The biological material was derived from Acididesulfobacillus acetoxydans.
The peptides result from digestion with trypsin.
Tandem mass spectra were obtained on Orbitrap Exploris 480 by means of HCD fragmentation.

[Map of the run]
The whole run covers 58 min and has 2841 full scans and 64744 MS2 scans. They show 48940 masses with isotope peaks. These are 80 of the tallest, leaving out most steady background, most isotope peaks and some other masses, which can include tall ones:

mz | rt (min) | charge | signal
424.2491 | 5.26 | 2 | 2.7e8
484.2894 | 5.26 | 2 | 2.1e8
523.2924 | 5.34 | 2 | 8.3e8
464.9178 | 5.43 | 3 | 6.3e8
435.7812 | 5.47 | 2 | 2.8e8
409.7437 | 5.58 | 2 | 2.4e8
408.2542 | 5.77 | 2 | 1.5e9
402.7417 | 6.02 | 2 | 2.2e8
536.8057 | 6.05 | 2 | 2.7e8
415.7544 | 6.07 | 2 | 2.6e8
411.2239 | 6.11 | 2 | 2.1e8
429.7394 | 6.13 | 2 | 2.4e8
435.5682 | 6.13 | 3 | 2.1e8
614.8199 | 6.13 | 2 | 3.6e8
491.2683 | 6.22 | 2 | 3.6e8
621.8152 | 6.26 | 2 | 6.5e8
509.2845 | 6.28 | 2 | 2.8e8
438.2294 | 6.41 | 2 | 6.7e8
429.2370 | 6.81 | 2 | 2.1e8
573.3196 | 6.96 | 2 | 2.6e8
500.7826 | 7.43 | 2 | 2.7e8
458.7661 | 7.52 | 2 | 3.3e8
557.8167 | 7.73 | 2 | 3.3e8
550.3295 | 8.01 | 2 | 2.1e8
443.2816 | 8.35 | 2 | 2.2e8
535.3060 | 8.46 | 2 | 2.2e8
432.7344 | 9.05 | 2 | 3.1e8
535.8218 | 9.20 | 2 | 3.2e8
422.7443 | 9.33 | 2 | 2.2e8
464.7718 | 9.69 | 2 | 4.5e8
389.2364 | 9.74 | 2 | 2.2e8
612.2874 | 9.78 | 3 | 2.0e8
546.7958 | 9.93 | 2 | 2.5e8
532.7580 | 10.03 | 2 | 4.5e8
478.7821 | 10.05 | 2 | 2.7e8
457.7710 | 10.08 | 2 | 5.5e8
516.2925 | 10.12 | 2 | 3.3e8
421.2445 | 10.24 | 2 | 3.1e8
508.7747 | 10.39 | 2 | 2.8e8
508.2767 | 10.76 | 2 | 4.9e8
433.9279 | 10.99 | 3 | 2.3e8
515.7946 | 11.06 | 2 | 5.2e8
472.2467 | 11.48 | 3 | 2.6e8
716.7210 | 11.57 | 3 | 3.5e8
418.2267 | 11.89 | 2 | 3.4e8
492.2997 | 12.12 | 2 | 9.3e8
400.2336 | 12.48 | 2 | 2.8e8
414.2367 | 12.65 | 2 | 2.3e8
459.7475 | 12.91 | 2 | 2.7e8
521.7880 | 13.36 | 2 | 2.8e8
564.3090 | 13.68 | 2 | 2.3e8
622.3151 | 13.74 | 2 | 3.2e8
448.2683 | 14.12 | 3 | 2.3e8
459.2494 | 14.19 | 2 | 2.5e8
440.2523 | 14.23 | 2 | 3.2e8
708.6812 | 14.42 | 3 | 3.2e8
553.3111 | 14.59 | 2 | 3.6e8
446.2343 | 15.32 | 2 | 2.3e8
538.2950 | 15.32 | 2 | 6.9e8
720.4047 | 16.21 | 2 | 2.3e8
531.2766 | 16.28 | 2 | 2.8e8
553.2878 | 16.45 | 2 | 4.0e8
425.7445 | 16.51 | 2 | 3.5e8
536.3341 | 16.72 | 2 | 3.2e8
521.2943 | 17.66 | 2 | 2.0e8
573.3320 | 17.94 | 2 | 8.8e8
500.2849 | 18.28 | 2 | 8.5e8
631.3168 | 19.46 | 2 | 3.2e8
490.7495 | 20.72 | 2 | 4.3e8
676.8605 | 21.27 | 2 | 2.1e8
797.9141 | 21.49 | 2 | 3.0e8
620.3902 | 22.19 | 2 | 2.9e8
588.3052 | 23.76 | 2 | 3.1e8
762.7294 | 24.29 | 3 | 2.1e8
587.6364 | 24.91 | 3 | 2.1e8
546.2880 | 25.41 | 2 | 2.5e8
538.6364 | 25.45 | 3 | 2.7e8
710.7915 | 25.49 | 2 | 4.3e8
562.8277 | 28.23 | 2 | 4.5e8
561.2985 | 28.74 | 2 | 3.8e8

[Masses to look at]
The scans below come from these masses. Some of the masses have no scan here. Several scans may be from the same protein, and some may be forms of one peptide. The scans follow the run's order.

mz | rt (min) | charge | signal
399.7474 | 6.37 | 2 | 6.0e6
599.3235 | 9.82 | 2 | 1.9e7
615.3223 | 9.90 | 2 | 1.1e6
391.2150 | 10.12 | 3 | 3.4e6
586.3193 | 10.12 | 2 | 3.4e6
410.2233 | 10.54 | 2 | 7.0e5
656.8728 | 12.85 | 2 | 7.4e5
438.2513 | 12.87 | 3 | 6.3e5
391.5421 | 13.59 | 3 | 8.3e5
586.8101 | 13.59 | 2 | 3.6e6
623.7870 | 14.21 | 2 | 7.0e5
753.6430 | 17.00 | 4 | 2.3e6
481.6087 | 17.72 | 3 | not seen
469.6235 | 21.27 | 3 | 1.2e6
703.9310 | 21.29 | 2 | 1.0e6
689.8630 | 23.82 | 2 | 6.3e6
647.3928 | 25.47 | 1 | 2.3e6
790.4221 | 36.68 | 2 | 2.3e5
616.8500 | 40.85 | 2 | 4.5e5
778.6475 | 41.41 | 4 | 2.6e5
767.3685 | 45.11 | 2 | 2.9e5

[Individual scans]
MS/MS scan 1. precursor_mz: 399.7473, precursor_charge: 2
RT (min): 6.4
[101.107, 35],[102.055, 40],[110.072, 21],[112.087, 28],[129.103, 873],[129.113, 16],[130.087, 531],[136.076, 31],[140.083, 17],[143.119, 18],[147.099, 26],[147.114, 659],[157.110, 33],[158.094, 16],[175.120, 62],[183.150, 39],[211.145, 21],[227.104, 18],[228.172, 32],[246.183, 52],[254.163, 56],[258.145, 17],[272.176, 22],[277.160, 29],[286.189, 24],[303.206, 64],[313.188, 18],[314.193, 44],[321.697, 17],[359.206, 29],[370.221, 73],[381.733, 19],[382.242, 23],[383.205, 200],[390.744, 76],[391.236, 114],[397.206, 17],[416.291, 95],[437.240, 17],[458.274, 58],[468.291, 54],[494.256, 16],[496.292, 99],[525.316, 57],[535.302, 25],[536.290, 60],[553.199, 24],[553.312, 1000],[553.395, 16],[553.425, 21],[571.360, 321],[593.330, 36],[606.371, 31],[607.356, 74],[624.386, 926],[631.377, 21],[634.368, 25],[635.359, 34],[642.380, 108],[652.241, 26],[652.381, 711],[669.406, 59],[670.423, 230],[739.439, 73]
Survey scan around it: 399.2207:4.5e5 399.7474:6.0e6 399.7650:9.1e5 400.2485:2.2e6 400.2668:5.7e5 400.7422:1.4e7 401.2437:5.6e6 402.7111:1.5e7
Peptide candidates:
- RPEIGVK | confident, 99%
Peak annotations: 147.114 [y1]; 246.183 [y2]; 303.206 [y3]; 416.291 [y4]; 642.380 [y6]; 321.697 [y6^2]; 254.163 [b2]; 383.205 [b3]; 496.292 [b4]; 553.312 [b5]; 277.160 [b5^2]; 652.381 [b6]; 129.103 [y1-H2O]; 130.087 [y1-NH3]; 228.172 [y2-H2O]; 313.188 [y6-NH3^2]; 535.302 [b5-H2O]; 536.290 [b5-NH3]; 634.368 [b6-H2O]; 635.359 [b6-NH3]; 129.113 [a1]; 525.316 [a5]; 624.386 [a6]; 390.744 [precursor-H2O^2]; 391.236 [precursor-NH3^2]; 227.104 [int(PE)]; 101.107 [immonium K]; 102.055 [immonium E]; 112.087 [immonium R-NH3]

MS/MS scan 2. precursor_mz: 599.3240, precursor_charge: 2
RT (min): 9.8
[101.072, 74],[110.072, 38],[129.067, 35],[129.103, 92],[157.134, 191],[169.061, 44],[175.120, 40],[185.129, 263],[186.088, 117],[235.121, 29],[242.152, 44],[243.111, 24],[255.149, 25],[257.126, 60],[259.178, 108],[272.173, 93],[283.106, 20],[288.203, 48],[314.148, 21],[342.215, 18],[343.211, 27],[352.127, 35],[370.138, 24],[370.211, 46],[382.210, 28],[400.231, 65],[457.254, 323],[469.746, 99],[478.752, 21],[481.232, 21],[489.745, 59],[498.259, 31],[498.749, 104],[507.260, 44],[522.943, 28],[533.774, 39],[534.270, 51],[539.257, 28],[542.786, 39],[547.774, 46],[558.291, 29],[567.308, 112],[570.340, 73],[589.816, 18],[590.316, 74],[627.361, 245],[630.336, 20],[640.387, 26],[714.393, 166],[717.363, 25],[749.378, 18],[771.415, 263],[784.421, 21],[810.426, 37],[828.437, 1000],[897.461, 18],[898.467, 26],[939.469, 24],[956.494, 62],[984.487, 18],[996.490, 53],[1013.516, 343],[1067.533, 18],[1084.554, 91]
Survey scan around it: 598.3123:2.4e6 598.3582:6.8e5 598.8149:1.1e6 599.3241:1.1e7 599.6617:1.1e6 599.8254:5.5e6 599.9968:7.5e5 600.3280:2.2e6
Peptide candidates:
- LAGQGGSGLGGAPR | confident, 99%
Peak annotations: 175.120 [y1]; 272.173 [y2]; 343.211 [y3]; 400.231 [y4]; 457.254 [y5]; 570.340 [y6]; 627.361 [y7]; 714.393 [y8]; 771.415 [y9]; 828.437 [y10]; 956.494 [y11]; 478.752 [y11^2]; 1013.516 [y12]; 507.260 [y12^2]; 1084.554 [y13]; 542.786 [y13^2]; 185.129 [b2]; 242.152 [b3]; 370.211 [b4]; 255.149 [y2-NH3]; 810.426 [y10-H2O]; 939.469 [y11-NH3]; 469.746 [y11-H2O^2]; 996.490 [y12-NH3]; 498.259 [y12-H2O^2]; 498.749 [y12-NH3^2]; 1067.533 [y13-NH3]; 533.774 [y13-H2O^2]; 534.270 [y13-NH3^2]; 157.134 [a2]; 342.215 [a4]; 590.316 [precursor-H2O^2]; 129.067 [int(AG)]; 186.088 [int(GQ)]; 243.111 [int(GQG)]; 257.126 [int(AGQ)]; 314.148 [int(AGQG)]; 101.072 [immonium Q]

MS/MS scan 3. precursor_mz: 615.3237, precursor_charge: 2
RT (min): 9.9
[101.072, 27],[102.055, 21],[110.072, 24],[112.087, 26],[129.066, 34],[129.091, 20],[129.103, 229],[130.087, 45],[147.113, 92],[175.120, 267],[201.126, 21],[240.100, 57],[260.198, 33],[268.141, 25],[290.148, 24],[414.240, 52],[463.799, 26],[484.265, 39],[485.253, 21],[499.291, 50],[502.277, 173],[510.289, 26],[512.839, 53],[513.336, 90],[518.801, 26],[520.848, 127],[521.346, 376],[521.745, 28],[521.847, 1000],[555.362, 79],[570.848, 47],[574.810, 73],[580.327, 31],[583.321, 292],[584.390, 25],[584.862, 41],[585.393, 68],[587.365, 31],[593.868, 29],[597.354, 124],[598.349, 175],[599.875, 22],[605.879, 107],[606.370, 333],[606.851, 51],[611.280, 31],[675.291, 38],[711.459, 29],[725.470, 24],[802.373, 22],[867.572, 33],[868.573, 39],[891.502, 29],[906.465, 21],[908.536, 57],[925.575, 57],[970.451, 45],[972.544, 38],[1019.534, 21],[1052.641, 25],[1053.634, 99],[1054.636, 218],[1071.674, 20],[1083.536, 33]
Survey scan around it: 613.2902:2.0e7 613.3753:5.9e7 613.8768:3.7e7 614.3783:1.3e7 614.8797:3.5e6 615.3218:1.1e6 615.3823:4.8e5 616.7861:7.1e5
Peptide candidates:
- (ac)-SQNM(ox)RPPTLK | probable, 90%
Peak annotations: 147.113 [y1]; 260.198 [y2]; 555.362 [y5]; 711.459 [y6]; 972.544 [y8]; 675.291 [b5]; 970.451 [b8]; 1083.536 [b9]; 129.103 [y1-H2O]; 130.087 [y1-NH3]; 908.536 [y8-CH4SO]; 240.100 [b2-H2O]; 1019.534 [b9-CH4SO]; 102.055 [a1]; 583.321 [precursor-CH4SO^2]; 101.072 [immonium Q]; 112.087 [immonium R-NH3]

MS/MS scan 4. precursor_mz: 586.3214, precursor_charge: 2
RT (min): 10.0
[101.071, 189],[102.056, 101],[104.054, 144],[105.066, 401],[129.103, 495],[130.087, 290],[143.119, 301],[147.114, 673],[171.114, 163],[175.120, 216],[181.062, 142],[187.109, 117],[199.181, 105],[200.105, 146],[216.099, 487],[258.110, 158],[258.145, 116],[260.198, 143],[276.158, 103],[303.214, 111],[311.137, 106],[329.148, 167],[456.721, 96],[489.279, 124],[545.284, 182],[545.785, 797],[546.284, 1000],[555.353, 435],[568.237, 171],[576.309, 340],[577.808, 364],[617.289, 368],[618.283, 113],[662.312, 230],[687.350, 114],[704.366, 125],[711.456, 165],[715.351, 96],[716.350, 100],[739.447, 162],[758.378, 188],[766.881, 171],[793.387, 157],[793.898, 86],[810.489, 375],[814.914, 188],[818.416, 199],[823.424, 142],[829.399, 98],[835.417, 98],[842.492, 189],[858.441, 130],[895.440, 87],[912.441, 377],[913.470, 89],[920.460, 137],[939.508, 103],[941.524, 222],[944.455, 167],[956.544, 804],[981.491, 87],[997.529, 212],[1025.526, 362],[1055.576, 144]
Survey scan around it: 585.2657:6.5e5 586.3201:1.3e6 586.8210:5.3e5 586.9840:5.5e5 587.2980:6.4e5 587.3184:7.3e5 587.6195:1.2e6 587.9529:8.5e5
Relative to scan 3, this peptide measures about 58.00 Da lighter. Recurring here: that scan's y1, y2, y5 and y6. Moved by the same mass: that scan's b5 to 617.289, b8 to 912.441, b9 to 1025.526.
Peptide candidates:
- SQNMRPPTLK | confident, 99%
Peak annotations: 147.114 [y1]; 260.198 [y2]; 555.353 [y5]; 711.456 [y6]; 842.492 [y7]; 956.544 [y8]; 216.099 [b2]; 617.289 [b5]; 912.441 [b8]; 456.721 [b8^2]; 1025.526 [b9]; 129.103 [y1-H2O]; 130.087 [y1-NH3]; 939.508 [y8-NH3]; 793.387 [b7-H2O]; 997.529 [a9]; 577.808 [precursor-NH3^2]; 101.071 [immonium Q]; 104.054 [immonium M]
Probably mixed in: LLQRVEAMNQSGEKR, charge 3, m/z 586.98; its peaks: 175.120 [y1]; 303.214 [y2]; 489.279 [y4]; 576.309 [y5]; 739.447 [b6]; 810.489 [b7]; 818.416 [y7]; 941.524 [b8]; 1055.576 [b9]

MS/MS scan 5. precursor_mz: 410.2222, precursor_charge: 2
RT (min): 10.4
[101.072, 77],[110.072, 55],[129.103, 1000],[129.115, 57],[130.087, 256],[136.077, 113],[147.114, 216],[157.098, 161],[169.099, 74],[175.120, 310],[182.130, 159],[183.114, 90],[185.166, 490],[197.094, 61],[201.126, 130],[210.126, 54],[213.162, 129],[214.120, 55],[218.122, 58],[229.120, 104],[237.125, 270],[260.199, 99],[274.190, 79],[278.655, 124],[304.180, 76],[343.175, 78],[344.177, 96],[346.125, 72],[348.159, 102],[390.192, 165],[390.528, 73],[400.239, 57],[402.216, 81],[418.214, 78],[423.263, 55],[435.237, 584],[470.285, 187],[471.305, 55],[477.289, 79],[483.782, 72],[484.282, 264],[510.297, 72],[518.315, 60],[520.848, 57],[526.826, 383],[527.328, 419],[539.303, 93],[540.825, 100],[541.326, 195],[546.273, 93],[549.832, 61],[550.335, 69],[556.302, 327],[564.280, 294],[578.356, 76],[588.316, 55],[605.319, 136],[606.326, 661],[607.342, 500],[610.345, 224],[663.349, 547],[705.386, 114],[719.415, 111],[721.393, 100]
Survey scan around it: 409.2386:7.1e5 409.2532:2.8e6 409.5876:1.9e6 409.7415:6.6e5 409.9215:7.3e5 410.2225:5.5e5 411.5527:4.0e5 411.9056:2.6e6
Peptide candidates:
- GVVEPYR | probable, 95%
Peak annotations: 175.120 [y1]; 435.237 [y3]; 564.280 [y4]; 663.349 [y5]; 157.098 [b2]; 418.214 [y3-NH3]; 546.273 [y4-H2O]; 129.103 [a2]; 129.115 [immonium R]; 136.077 [immonium Y]

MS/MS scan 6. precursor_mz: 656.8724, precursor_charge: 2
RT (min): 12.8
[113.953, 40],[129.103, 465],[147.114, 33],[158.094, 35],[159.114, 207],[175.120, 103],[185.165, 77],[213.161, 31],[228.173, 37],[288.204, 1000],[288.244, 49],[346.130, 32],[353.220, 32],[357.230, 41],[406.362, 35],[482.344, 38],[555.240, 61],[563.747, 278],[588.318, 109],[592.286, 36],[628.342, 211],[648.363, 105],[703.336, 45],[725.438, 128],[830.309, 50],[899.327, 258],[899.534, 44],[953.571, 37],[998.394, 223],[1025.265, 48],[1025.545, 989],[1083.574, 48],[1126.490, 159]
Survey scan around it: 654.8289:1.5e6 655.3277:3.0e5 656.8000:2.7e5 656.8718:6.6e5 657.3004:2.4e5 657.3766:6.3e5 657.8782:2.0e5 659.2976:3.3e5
Peptide candidates:
- LVLRQDNADLR | confident, 99%
Peak annotations: 175.120 [y1]; 288.204 [y2]; 588.318 [y5]; 703.336 [y6]; 213.161 [b2]; 482.344 [b4]; 725.438 [b6]; 1025.545 [b9]; 158.094 [y1-NH3]; 1083.574 [y9-NH3]; 185.165 [a2]; 648.363 [precursor-NH3^2]

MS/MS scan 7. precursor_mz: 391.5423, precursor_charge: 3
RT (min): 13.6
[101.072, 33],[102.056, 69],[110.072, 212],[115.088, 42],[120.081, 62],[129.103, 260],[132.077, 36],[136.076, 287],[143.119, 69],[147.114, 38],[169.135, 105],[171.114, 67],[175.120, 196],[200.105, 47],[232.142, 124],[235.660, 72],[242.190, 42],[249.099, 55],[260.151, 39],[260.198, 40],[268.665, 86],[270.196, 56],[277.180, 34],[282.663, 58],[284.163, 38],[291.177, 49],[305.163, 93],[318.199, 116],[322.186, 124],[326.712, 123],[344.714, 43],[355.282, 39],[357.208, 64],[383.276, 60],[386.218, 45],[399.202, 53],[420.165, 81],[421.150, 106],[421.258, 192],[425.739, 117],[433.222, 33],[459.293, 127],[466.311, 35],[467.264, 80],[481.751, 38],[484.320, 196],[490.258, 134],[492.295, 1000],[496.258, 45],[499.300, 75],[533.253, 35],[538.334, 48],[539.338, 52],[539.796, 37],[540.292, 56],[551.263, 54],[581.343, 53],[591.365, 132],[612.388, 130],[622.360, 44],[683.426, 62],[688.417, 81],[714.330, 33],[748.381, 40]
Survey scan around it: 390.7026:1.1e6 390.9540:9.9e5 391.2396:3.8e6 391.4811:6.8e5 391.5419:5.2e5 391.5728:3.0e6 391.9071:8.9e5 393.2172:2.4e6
Peptide candidates:
- QHGDLYAQLK | confident, 99%
Peak annotations: 147.114 [y1]; 260.198 [y2]; 459.293 [y4]; 622.360 [y5]; 425.739 [y7^2]; 284.163 [y7^3]; 551.263 [b5]; 714.330 [b6]; 129.103 [y1-H2O]; 249.099 [b2-NH3]; 420.165 [b4-H2O]; 421.150 [b4-NH3]; 533.253 [b5-H2O]; 101.072 [a1]; 110.072 [immonium H]; 136.076 [immonium Y]
Probably mixed in: LKNQPVAVFR, charge 3, m/z 391.24; its peaks: 175.120 [y1]; 242.190 [b2]; 421.258 [y3]; 492.295 [y4]; 581.343 [b5]; 591.365 [y5]; 688.417 [y6]

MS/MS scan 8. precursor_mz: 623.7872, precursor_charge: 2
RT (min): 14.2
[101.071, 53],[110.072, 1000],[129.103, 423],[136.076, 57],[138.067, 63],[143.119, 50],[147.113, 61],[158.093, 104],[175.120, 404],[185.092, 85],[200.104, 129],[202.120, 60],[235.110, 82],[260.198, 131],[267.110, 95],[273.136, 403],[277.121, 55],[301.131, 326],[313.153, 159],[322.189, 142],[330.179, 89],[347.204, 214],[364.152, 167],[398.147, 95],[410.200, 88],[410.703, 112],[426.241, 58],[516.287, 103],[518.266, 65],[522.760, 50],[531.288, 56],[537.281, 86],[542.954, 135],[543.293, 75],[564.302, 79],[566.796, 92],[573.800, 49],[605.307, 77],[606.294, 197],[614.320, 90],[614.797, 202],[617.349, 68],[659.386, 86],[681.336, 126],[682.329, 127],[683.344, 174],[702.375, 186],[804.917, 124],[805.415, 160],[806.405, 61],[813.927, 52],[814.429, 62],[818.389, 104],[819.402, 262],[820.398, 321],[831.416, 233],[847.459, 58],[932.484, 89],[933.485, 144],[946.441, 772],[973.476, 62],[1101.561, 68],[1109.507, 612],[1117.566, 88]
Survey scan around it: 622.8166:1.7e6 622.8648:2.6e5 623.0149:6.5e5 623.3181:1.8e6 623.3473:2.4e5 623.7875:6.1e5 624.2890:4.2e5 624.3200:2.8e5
Peptide candidates:
- HYDEWANGVR | confident, 99%
Peak annotations: 175.120 [y1]; 516.287 [y5]; 702.375 [y6]; 831.416 [y7]; 946.441 [y8]; 1109.507 [y9]; 301.131 [b2]; 158.093 [y1-NH3]; 398.147 [b3-H2O]; 273.136 [a2]; 110.072 [immonium H]; 136.076 [immonium Y]

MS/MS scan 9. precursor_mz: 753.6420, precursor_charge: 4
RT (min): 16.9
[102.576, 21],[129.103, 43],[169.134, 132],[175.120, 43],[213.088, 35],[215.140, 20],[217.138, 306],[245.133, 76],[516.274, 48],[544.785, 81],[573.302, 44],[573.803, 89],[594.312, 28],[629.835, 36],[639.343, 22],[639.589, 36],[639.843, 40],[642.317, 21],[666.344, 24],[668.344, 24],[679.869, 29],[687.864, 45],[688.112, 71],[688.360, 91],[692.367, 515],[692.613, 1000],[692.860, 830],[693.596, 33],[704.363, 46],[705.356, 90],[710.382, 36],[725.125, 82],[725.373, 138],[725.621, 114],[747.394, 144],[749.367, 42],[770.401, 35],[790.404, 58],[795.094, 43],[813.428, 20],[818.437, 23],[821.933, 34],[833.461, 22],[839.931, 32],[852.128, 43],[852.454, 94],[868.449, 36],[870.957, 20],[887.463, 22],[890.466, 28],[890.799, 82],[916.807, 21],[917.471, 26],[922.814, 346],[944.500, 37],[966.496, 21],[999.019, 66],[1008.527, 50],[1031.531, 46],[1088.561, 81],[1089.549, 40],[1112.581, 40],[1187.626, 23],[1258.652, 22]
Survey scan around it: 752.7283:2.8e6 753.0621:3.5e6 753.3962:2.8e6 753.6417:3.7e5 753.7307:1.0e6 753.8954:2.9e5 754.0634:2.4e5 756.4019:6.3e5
Peptide candidates:
- GARGETDTAGVSGAPVQAGAIGAQAQGKATGTR | probable, 90%
Peak annotations: 175.120 [y1]; 818.437 [y8]; 1088.561 [y11]; 544.785 [y11^2]; 573.302 [y12^2]; 1258.652 [y13]; 629.835 [y13^2]; 999.019 [y22^2]; 666.344 [y22^3]; 1112.581 [y25^2]; 890.799 [y29^3]; 749.367 [precursor-NH3^4]

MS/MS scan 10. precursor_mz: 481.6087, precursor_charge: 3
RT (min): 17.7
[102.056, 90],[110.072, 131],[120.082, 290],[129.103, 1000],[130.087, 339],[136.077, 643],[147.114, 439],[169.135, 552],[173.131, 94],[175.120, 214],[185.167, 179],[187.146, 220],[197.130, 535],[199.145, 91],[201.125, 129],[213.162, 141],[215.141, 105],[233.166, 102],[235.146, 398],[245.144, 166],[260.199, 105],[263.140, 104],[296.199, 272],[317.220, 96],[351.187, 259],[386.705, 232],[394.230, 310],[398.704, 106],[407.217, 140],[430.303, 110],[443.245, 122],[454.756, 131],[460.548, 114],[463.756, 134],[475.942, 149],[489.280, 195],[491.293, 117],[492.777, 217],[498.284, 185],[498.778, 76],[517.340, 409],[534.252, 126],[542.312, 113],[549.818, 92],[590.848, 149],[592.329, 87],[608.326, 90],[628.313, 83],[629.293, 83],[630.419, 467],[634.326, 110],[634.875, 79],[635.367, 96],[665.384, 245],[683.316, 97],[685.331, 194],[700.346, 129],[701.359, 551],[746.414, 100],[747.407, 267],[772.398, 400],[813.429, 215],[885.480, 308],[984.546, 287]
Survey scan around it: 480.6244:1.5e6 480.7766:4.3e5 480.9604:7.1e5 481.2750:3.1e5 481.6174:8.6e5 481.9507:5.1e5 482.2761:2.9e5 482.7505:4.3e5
Peptide candidates:
- VYPVVIAPDAKDR | confident, 99%
Peak annotations: 175.120 [y1]; 489.280 [y4]; 245.144 [y4^2]; 701.359 [y6]; 351.187 [y6^2]; 772.398 [y7]; 386.705 [y7^2]; 885.480 [y8]; 443.245 [y8^2]; 984.546 [y9]; 492.777 [y9^2]; 542.312 [y10^2]; 590.848 [y11^2]; 394.230 [y11^3]; 263.140 [b2]; 235.146 [a2]; 296.199 [int(PVV)]; 136.077 [immonium Y]
Probably mixed in: IDRENGKISLGLK, charge 3, m/z 481.62; its peaks: 147.114 [y1]; 260.199 [y2]; 317.220 [y3]; 430.303 [y4]; 517.340 [y5]; 630.419 [y6]; 685.331 [b6]; 813.429 [b7]

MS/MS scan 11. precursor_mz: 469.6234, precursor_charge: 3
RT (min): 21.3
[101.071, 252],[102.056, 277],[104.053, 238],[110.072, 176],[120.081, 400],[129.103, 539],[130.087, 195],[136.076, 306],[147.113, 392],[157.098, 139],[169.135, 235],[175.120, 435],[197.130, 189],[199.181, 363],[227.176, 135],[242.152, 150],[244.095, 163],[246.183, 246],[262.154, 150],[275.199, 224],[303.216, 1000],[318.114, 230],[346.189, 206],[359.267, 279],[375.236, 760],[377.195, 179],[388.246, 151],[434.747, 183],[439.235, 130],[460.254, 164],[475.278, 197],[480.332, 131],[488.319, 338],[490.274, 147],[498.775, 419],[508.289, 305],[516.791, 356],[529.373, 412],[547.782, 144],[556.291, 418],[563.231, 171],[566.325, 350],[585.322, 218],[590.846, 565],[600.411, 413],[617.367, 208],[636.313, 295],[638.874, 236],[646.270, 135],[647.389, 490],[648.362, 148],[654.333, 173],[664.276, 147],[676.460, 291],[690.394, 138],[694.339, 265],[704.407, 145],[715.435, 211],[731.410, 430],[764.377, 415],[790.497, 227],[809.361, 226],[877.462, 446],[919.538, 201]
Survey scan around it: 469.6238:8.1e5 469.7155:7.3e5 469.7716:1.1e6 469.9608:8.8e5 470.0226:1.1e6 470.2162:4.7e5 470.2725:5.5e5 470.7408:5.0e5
Peptide candidates:
- IIRPPVNEIISR | confident, 99%
Peak annotations: 175.120 [y1]; 262.154 [y2]; 375.236 [y3]; 488.319 [y4]; 617.367 [y5]; 731.410 [y6]; 590.846 [y10^2]; 647.389 [y11^2]; 227.176 [b2]; 480.332 [b4]; 676.460 [b6]; 790.497 [b7]; 919.538 [b8]; 638.874 [y11-NH3^2]; 199.181 [a2]; 102.056 [immonium E]
Probably mixed in: EKHIPVVEQTDAGLLVK, charge 4, m/z 469.77; its peaks: 147.113 [y1]; 246.183 [y2]; 359.267 [y3]; 508.289 [b4]; 529.373 [y5]; 600.411 [y6]; 704.407 [b6]; 715.435 [y7]

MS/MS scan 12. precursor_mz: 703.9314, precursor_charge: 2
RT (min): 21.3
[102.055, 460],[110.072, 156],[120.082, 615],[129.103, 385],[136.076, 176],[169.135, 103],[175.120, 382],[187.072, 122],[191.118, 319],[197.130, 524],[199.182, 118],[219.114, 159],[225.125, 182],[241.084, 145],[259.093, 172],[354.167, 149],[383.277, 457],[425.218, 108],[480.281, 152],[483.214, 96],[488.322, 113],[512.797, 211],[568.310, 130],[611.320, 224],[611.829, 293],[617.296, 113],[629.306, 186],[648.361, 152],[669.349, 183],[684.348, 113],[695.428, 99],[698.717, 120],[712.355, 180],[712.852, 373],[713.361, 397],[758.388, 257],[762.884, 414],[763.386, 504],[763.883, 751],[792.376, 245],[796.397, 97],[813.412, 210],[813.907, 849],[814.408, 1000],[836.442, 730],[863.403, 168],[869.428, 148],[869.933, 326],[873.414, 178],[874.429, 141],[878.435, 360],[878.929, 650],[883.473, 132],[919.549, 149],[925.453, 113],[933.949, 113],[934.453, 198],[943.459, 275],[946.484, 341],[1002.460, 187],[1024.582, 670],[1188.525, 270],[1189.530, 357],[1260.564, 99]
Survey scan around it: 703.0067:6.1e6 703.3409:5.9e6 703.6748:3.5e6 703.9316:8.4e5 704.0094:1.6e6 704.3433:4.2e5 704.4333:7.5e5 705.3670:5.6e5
Same neutral mass as scan 11, at another charge and at about the same time. The peaks in common include that scan's b8, y1 and y4.
Peptide candidates:
- IIRPPVNEIISR | probable, 90%
Peak annotations: 175.120 [y1]; 488.322 [y4]; 1024.582 [y9]; 512.797 [y9^2]; 383.277 [b3]; 919.549 [b8]; 199.182 [a2]; 695.428 [precursor-NH3^2]; 102.055 [immonium E]
Probably mixed in: FAGEEDGYIYSR, charge 2, m/z 703.82; its peaks: 219.114 [b2]; 425.218 [y3]; 758.388 [y6]; 873.414 [y7]; 1002.460 [y8]; 1188.525 [y10]

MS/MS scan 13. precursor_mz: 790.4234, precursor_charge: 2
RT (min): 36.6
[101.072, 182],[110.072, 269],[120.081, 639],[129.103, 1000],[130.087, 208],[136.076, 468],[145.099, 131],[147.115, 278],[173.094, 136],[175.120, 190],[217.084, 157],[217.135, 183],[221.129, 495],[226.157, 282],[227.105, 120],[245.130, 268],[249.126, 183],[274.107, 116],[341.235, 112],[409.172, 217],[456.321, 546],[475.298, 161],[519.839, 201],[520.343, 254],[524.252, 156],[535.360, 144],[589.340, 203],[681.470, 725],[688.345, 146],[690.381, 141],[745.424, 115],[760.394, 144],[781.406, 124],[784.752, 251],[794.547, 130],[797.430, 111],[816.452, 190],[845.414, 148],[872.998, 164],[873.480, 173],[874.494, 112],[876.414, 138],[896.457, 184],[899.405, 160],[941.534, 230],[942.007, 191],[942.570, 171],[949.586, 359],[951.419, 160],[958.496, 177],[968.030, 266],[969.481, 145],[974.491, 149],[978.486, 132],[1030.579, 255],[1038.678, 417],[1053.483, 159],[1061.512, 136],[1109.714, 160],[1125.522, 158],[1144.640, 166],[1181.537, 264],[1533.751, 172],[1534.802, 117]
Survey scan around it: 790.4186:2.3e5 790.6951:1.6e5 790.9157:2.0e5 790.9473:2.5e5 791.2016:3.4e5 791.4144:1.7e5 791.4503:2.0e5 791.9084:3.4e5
Peptide candidates:
- SEGYIGVLADDLVTK | probable, 90%
Peak annotations: 147.115 [y1]; 690.381 [y6]; 874.494 [y8]; 1030.579 [y10]; 217.084 [b2]; 274.107 [b3]; 129.103 [y1-H2O]; 130.087 [y1-NH3]; 688.345 [b7-H2O]; 781.406 [precursor-H2O^2]; 136.076 [immonium Y]
Probably mixed in: TFSTPHGGGGPGAGPVGVKEFLAPFLPKPLVK, charge 4, m/z 790.70; its peaks: 249.126 [b2]; 456.321 [y4]; 681.470 [y6]; 899.405 [b10]; 1038.678 [y9]; 1053.483 [b12]; 1109.714 [y10]; 1181.537 [b14]; 1533.751 [b18]

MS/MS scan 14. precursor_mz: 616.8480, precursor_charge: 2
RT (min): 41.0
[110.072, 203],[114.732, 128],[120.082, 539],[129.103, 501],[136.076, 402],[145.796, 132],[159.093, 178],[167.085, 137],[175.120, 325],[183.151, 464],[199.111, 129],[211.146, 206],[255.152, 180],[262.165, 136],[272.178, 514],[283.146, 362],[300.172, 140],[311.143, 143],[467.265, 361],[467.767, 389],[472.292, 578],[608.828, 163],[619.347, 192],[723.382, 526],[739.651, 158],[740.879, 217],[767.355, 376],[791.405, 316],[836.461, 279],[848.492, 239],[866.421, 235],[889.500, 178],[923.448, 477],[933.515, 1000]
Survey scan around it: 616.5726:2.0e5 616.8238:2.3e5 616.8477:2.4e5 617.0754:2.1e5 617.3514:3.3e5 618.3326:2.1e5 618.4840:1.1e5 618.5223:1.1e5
Peptide candidates:
- WLPLGFLSSGR | probable, 90%
Peak annotations: 175.120 [y1]; 723.382 [y7]; 836.461 [y8]; 933.515 [y9]; 467.265 [y9^2]; 300.172 [b2]; 272.178 [a2]; 120.082 [immonium F]; 159.093 [immonium W]; 467.767 [y9^2 isotope]

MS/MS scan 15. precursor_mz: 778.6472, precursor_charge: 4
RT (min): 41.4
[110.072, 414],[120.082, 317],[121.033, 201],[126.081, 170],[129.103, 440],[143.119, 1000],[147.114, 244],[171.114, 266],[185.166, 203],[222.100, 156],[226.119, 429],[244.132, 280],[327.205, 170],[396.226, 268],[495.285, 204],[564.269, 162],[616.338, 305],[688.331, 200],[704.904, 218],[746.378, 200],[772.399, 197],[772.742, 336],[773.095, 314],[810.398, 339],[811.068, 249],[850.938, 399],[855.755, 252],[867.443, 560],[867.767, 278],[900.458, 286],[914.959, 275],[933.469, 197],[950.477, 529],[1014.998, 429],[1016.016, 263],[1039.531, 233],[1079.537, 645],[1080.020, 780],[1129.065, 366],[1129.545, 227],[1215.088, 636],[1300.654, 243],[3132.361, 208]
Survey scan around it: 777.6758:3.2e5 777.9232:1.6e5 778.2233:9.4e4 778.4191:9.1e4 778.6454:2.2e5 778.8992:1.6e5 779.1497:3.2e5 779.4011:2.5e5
Peptide candidates:
- GIGSVVGIGDVEEAQAALAKHYDEWANGVR | probable, 90%
Peak annotations: 850.938 [y15^2]; 914.959 [y16^2]; 950.477 [y17^2]; 1014.998 [y18^2]; 1079.537 [y19^2]; 1129.065 [y20^2]; 1215.088 [y22^2]; 810.398 [y22^3]; 171.114 [b2]; 396.226 [b5-H2O]; 495.285 [b6-H2O]; 143.119 [a2]; 226.119 [int(GSV-H2O)]; 244.132 [int(GSV)]; 327.205 [int(VGIG)]; 110.072 [immonium H]

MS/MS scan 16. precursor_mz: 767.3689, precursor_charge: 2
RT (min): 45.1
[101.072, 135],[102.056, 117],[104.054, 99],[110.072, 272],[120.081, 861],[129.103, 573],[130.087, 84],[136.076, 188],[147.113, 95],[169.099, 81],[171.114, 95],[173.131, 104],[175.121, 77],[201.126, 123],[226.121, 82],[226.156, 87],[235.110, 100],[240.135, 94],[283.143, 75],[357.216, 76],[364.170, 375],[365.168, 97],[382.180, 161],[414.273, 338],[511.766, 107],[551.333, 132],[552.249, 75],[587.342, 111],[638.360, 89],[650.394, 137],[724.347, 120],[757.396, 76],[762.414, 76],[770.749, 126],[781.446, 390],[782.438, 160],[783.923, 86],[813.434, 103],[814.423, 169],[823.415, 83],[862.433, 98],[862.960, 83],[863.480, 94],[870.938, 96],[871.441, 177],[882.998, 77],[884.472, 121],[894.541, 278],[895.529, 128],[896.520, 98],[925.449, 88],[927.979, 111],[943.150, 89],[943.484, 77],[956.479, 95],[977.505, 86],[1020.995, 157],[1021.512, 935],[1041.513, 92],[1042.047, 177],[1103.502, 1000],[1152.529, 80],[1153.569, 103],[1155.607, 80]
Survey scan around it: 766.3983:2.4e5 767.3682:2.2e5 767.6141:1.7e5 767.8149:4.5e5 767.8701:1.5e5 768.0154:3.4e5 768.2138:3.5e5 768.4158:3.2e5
Peptide candidates:
- FSFMPTVSEFWR | confident, 99%
Peak annotations: 175.121 [y1]; 724.347 [y5]; 823.415 [y6]; 1021.512 [y8]; 235.110 [b2]; 382.180 [b3]; 364.170 [b3-H2O]; 102.056 [immonium E]; 104.054 [immonium M]; 120.081 [immonium F]
Probably mixed in: SGGERIDATTDPKGAVANLVEKVFQENIIMVHPAVK, charge 5, m/z 767.61; its peaks: 147.113 [y1]; 414.273 [y4]; 551.333 [y5]; 781.446 [y7]; 1103.502 [b11]

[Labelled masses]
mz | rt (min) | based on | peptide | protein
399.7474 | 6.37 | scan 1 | RPEIGVK | mnmG
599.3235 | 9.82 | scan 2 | LAGQGGSGLGGAPR | Curved DNA-binding protein (A0A8S0WZ70)
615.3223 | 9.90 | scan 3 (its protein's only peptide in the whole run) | (ac)-SQNM(ox)RPPTLK | Stage V sporulation protein AC (A0A8S0VXN3) (rests on one peptide)
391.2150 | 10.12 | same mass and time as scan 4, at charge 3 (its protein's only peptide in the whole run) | SQNMRPPTLK | Stage V sporulation protein AC (A0A8S0VXN3) (rests on one peptide)
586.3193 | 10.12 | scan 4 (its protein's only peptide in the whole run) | SQNMRPPTLK | Stage V sporulation protein AC (A0A8S0VXN3) (rests on one peptide)
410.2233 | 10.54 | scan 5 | GVVEPYR | mnmG
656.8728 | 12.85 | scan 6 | LVLRQDNADLR | mnmG
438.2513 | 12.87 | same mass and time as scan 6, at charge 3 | LVLRQDNADLR | mnmG
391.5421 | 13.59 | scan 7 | QHGDLYAQLK | Curved DNA-binding protein (A0A8S0WZ70)
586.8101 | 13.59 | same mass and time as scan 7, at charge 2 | QHGDLYAQLK | Curved DNA-binding protein (A0A8S0WZ70)
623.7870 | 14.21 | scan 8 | HYDEWANGVR | Glycosyl transferase group 1 (A0A8S0Y1L7)
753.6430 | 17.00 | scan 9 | GARGETDTAGVSGAPVQAGAIGAQAQGKATGTR | Glycosyl transferase group 1 (A0A8S0Y1L7)
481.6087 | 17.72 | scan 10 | VYPVVIAPDAKDR | ParE toxin of type II toxin-antitoxin system, parDE (A0A8S0Y3A9)
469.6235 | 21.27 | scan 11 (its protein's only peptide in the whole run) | IIRPPVNEIISR | 3D domain-containing protein (A0A8S0WL75) (rests on one peptide)
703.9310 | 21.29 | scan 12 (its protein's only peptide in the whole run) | IIRPPVNEIISR | 3D domain-containing protein (A0A8S0WL75) (rests on one peptide)
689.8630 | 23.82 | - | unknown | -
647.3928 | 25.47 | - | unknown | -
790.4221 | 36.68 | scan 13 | SEGYIGVLADDLVTK | mnmG
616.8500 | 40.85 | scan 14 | WLPLGFLSSGR | Glycosyl transferase group 1 (A0A8S0Y1L7)
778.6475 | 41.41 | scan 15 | GIGSVVGIGDVEEAQAALAKHYDEWANGVR | Glycosyl transferase group 1 (A0A8S0Y1L7)
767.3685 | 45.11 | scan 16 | FSFMPTVSEFWR | mnmG

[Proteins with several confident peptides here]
- Scans 1, 5, 6, 13 and 16: 5 peptides of tRNA uridine 5-carboxymethylaminomethyl modification enzyme MnmG (mnmG, A0A8S0XAH6). These scans cover residues 228-239, 412-433, 443-453 and 522-528 of its 637 residues.
- Scans 2 and 7: 2 peptides of Curved DNA-binding protein (DEACI_2490, A0A8S0WZ70). These scans cover residues 206-219 and 296-305 of its 327 residues.
- Scans 8, 9, 14 and 15: 4 peptides of Glycosyl transferase group 1 (DEACI_0251, A0A8S0Y1L7). These scans cover residues 97-129, 197-207 and 451-480 of its 521 residues.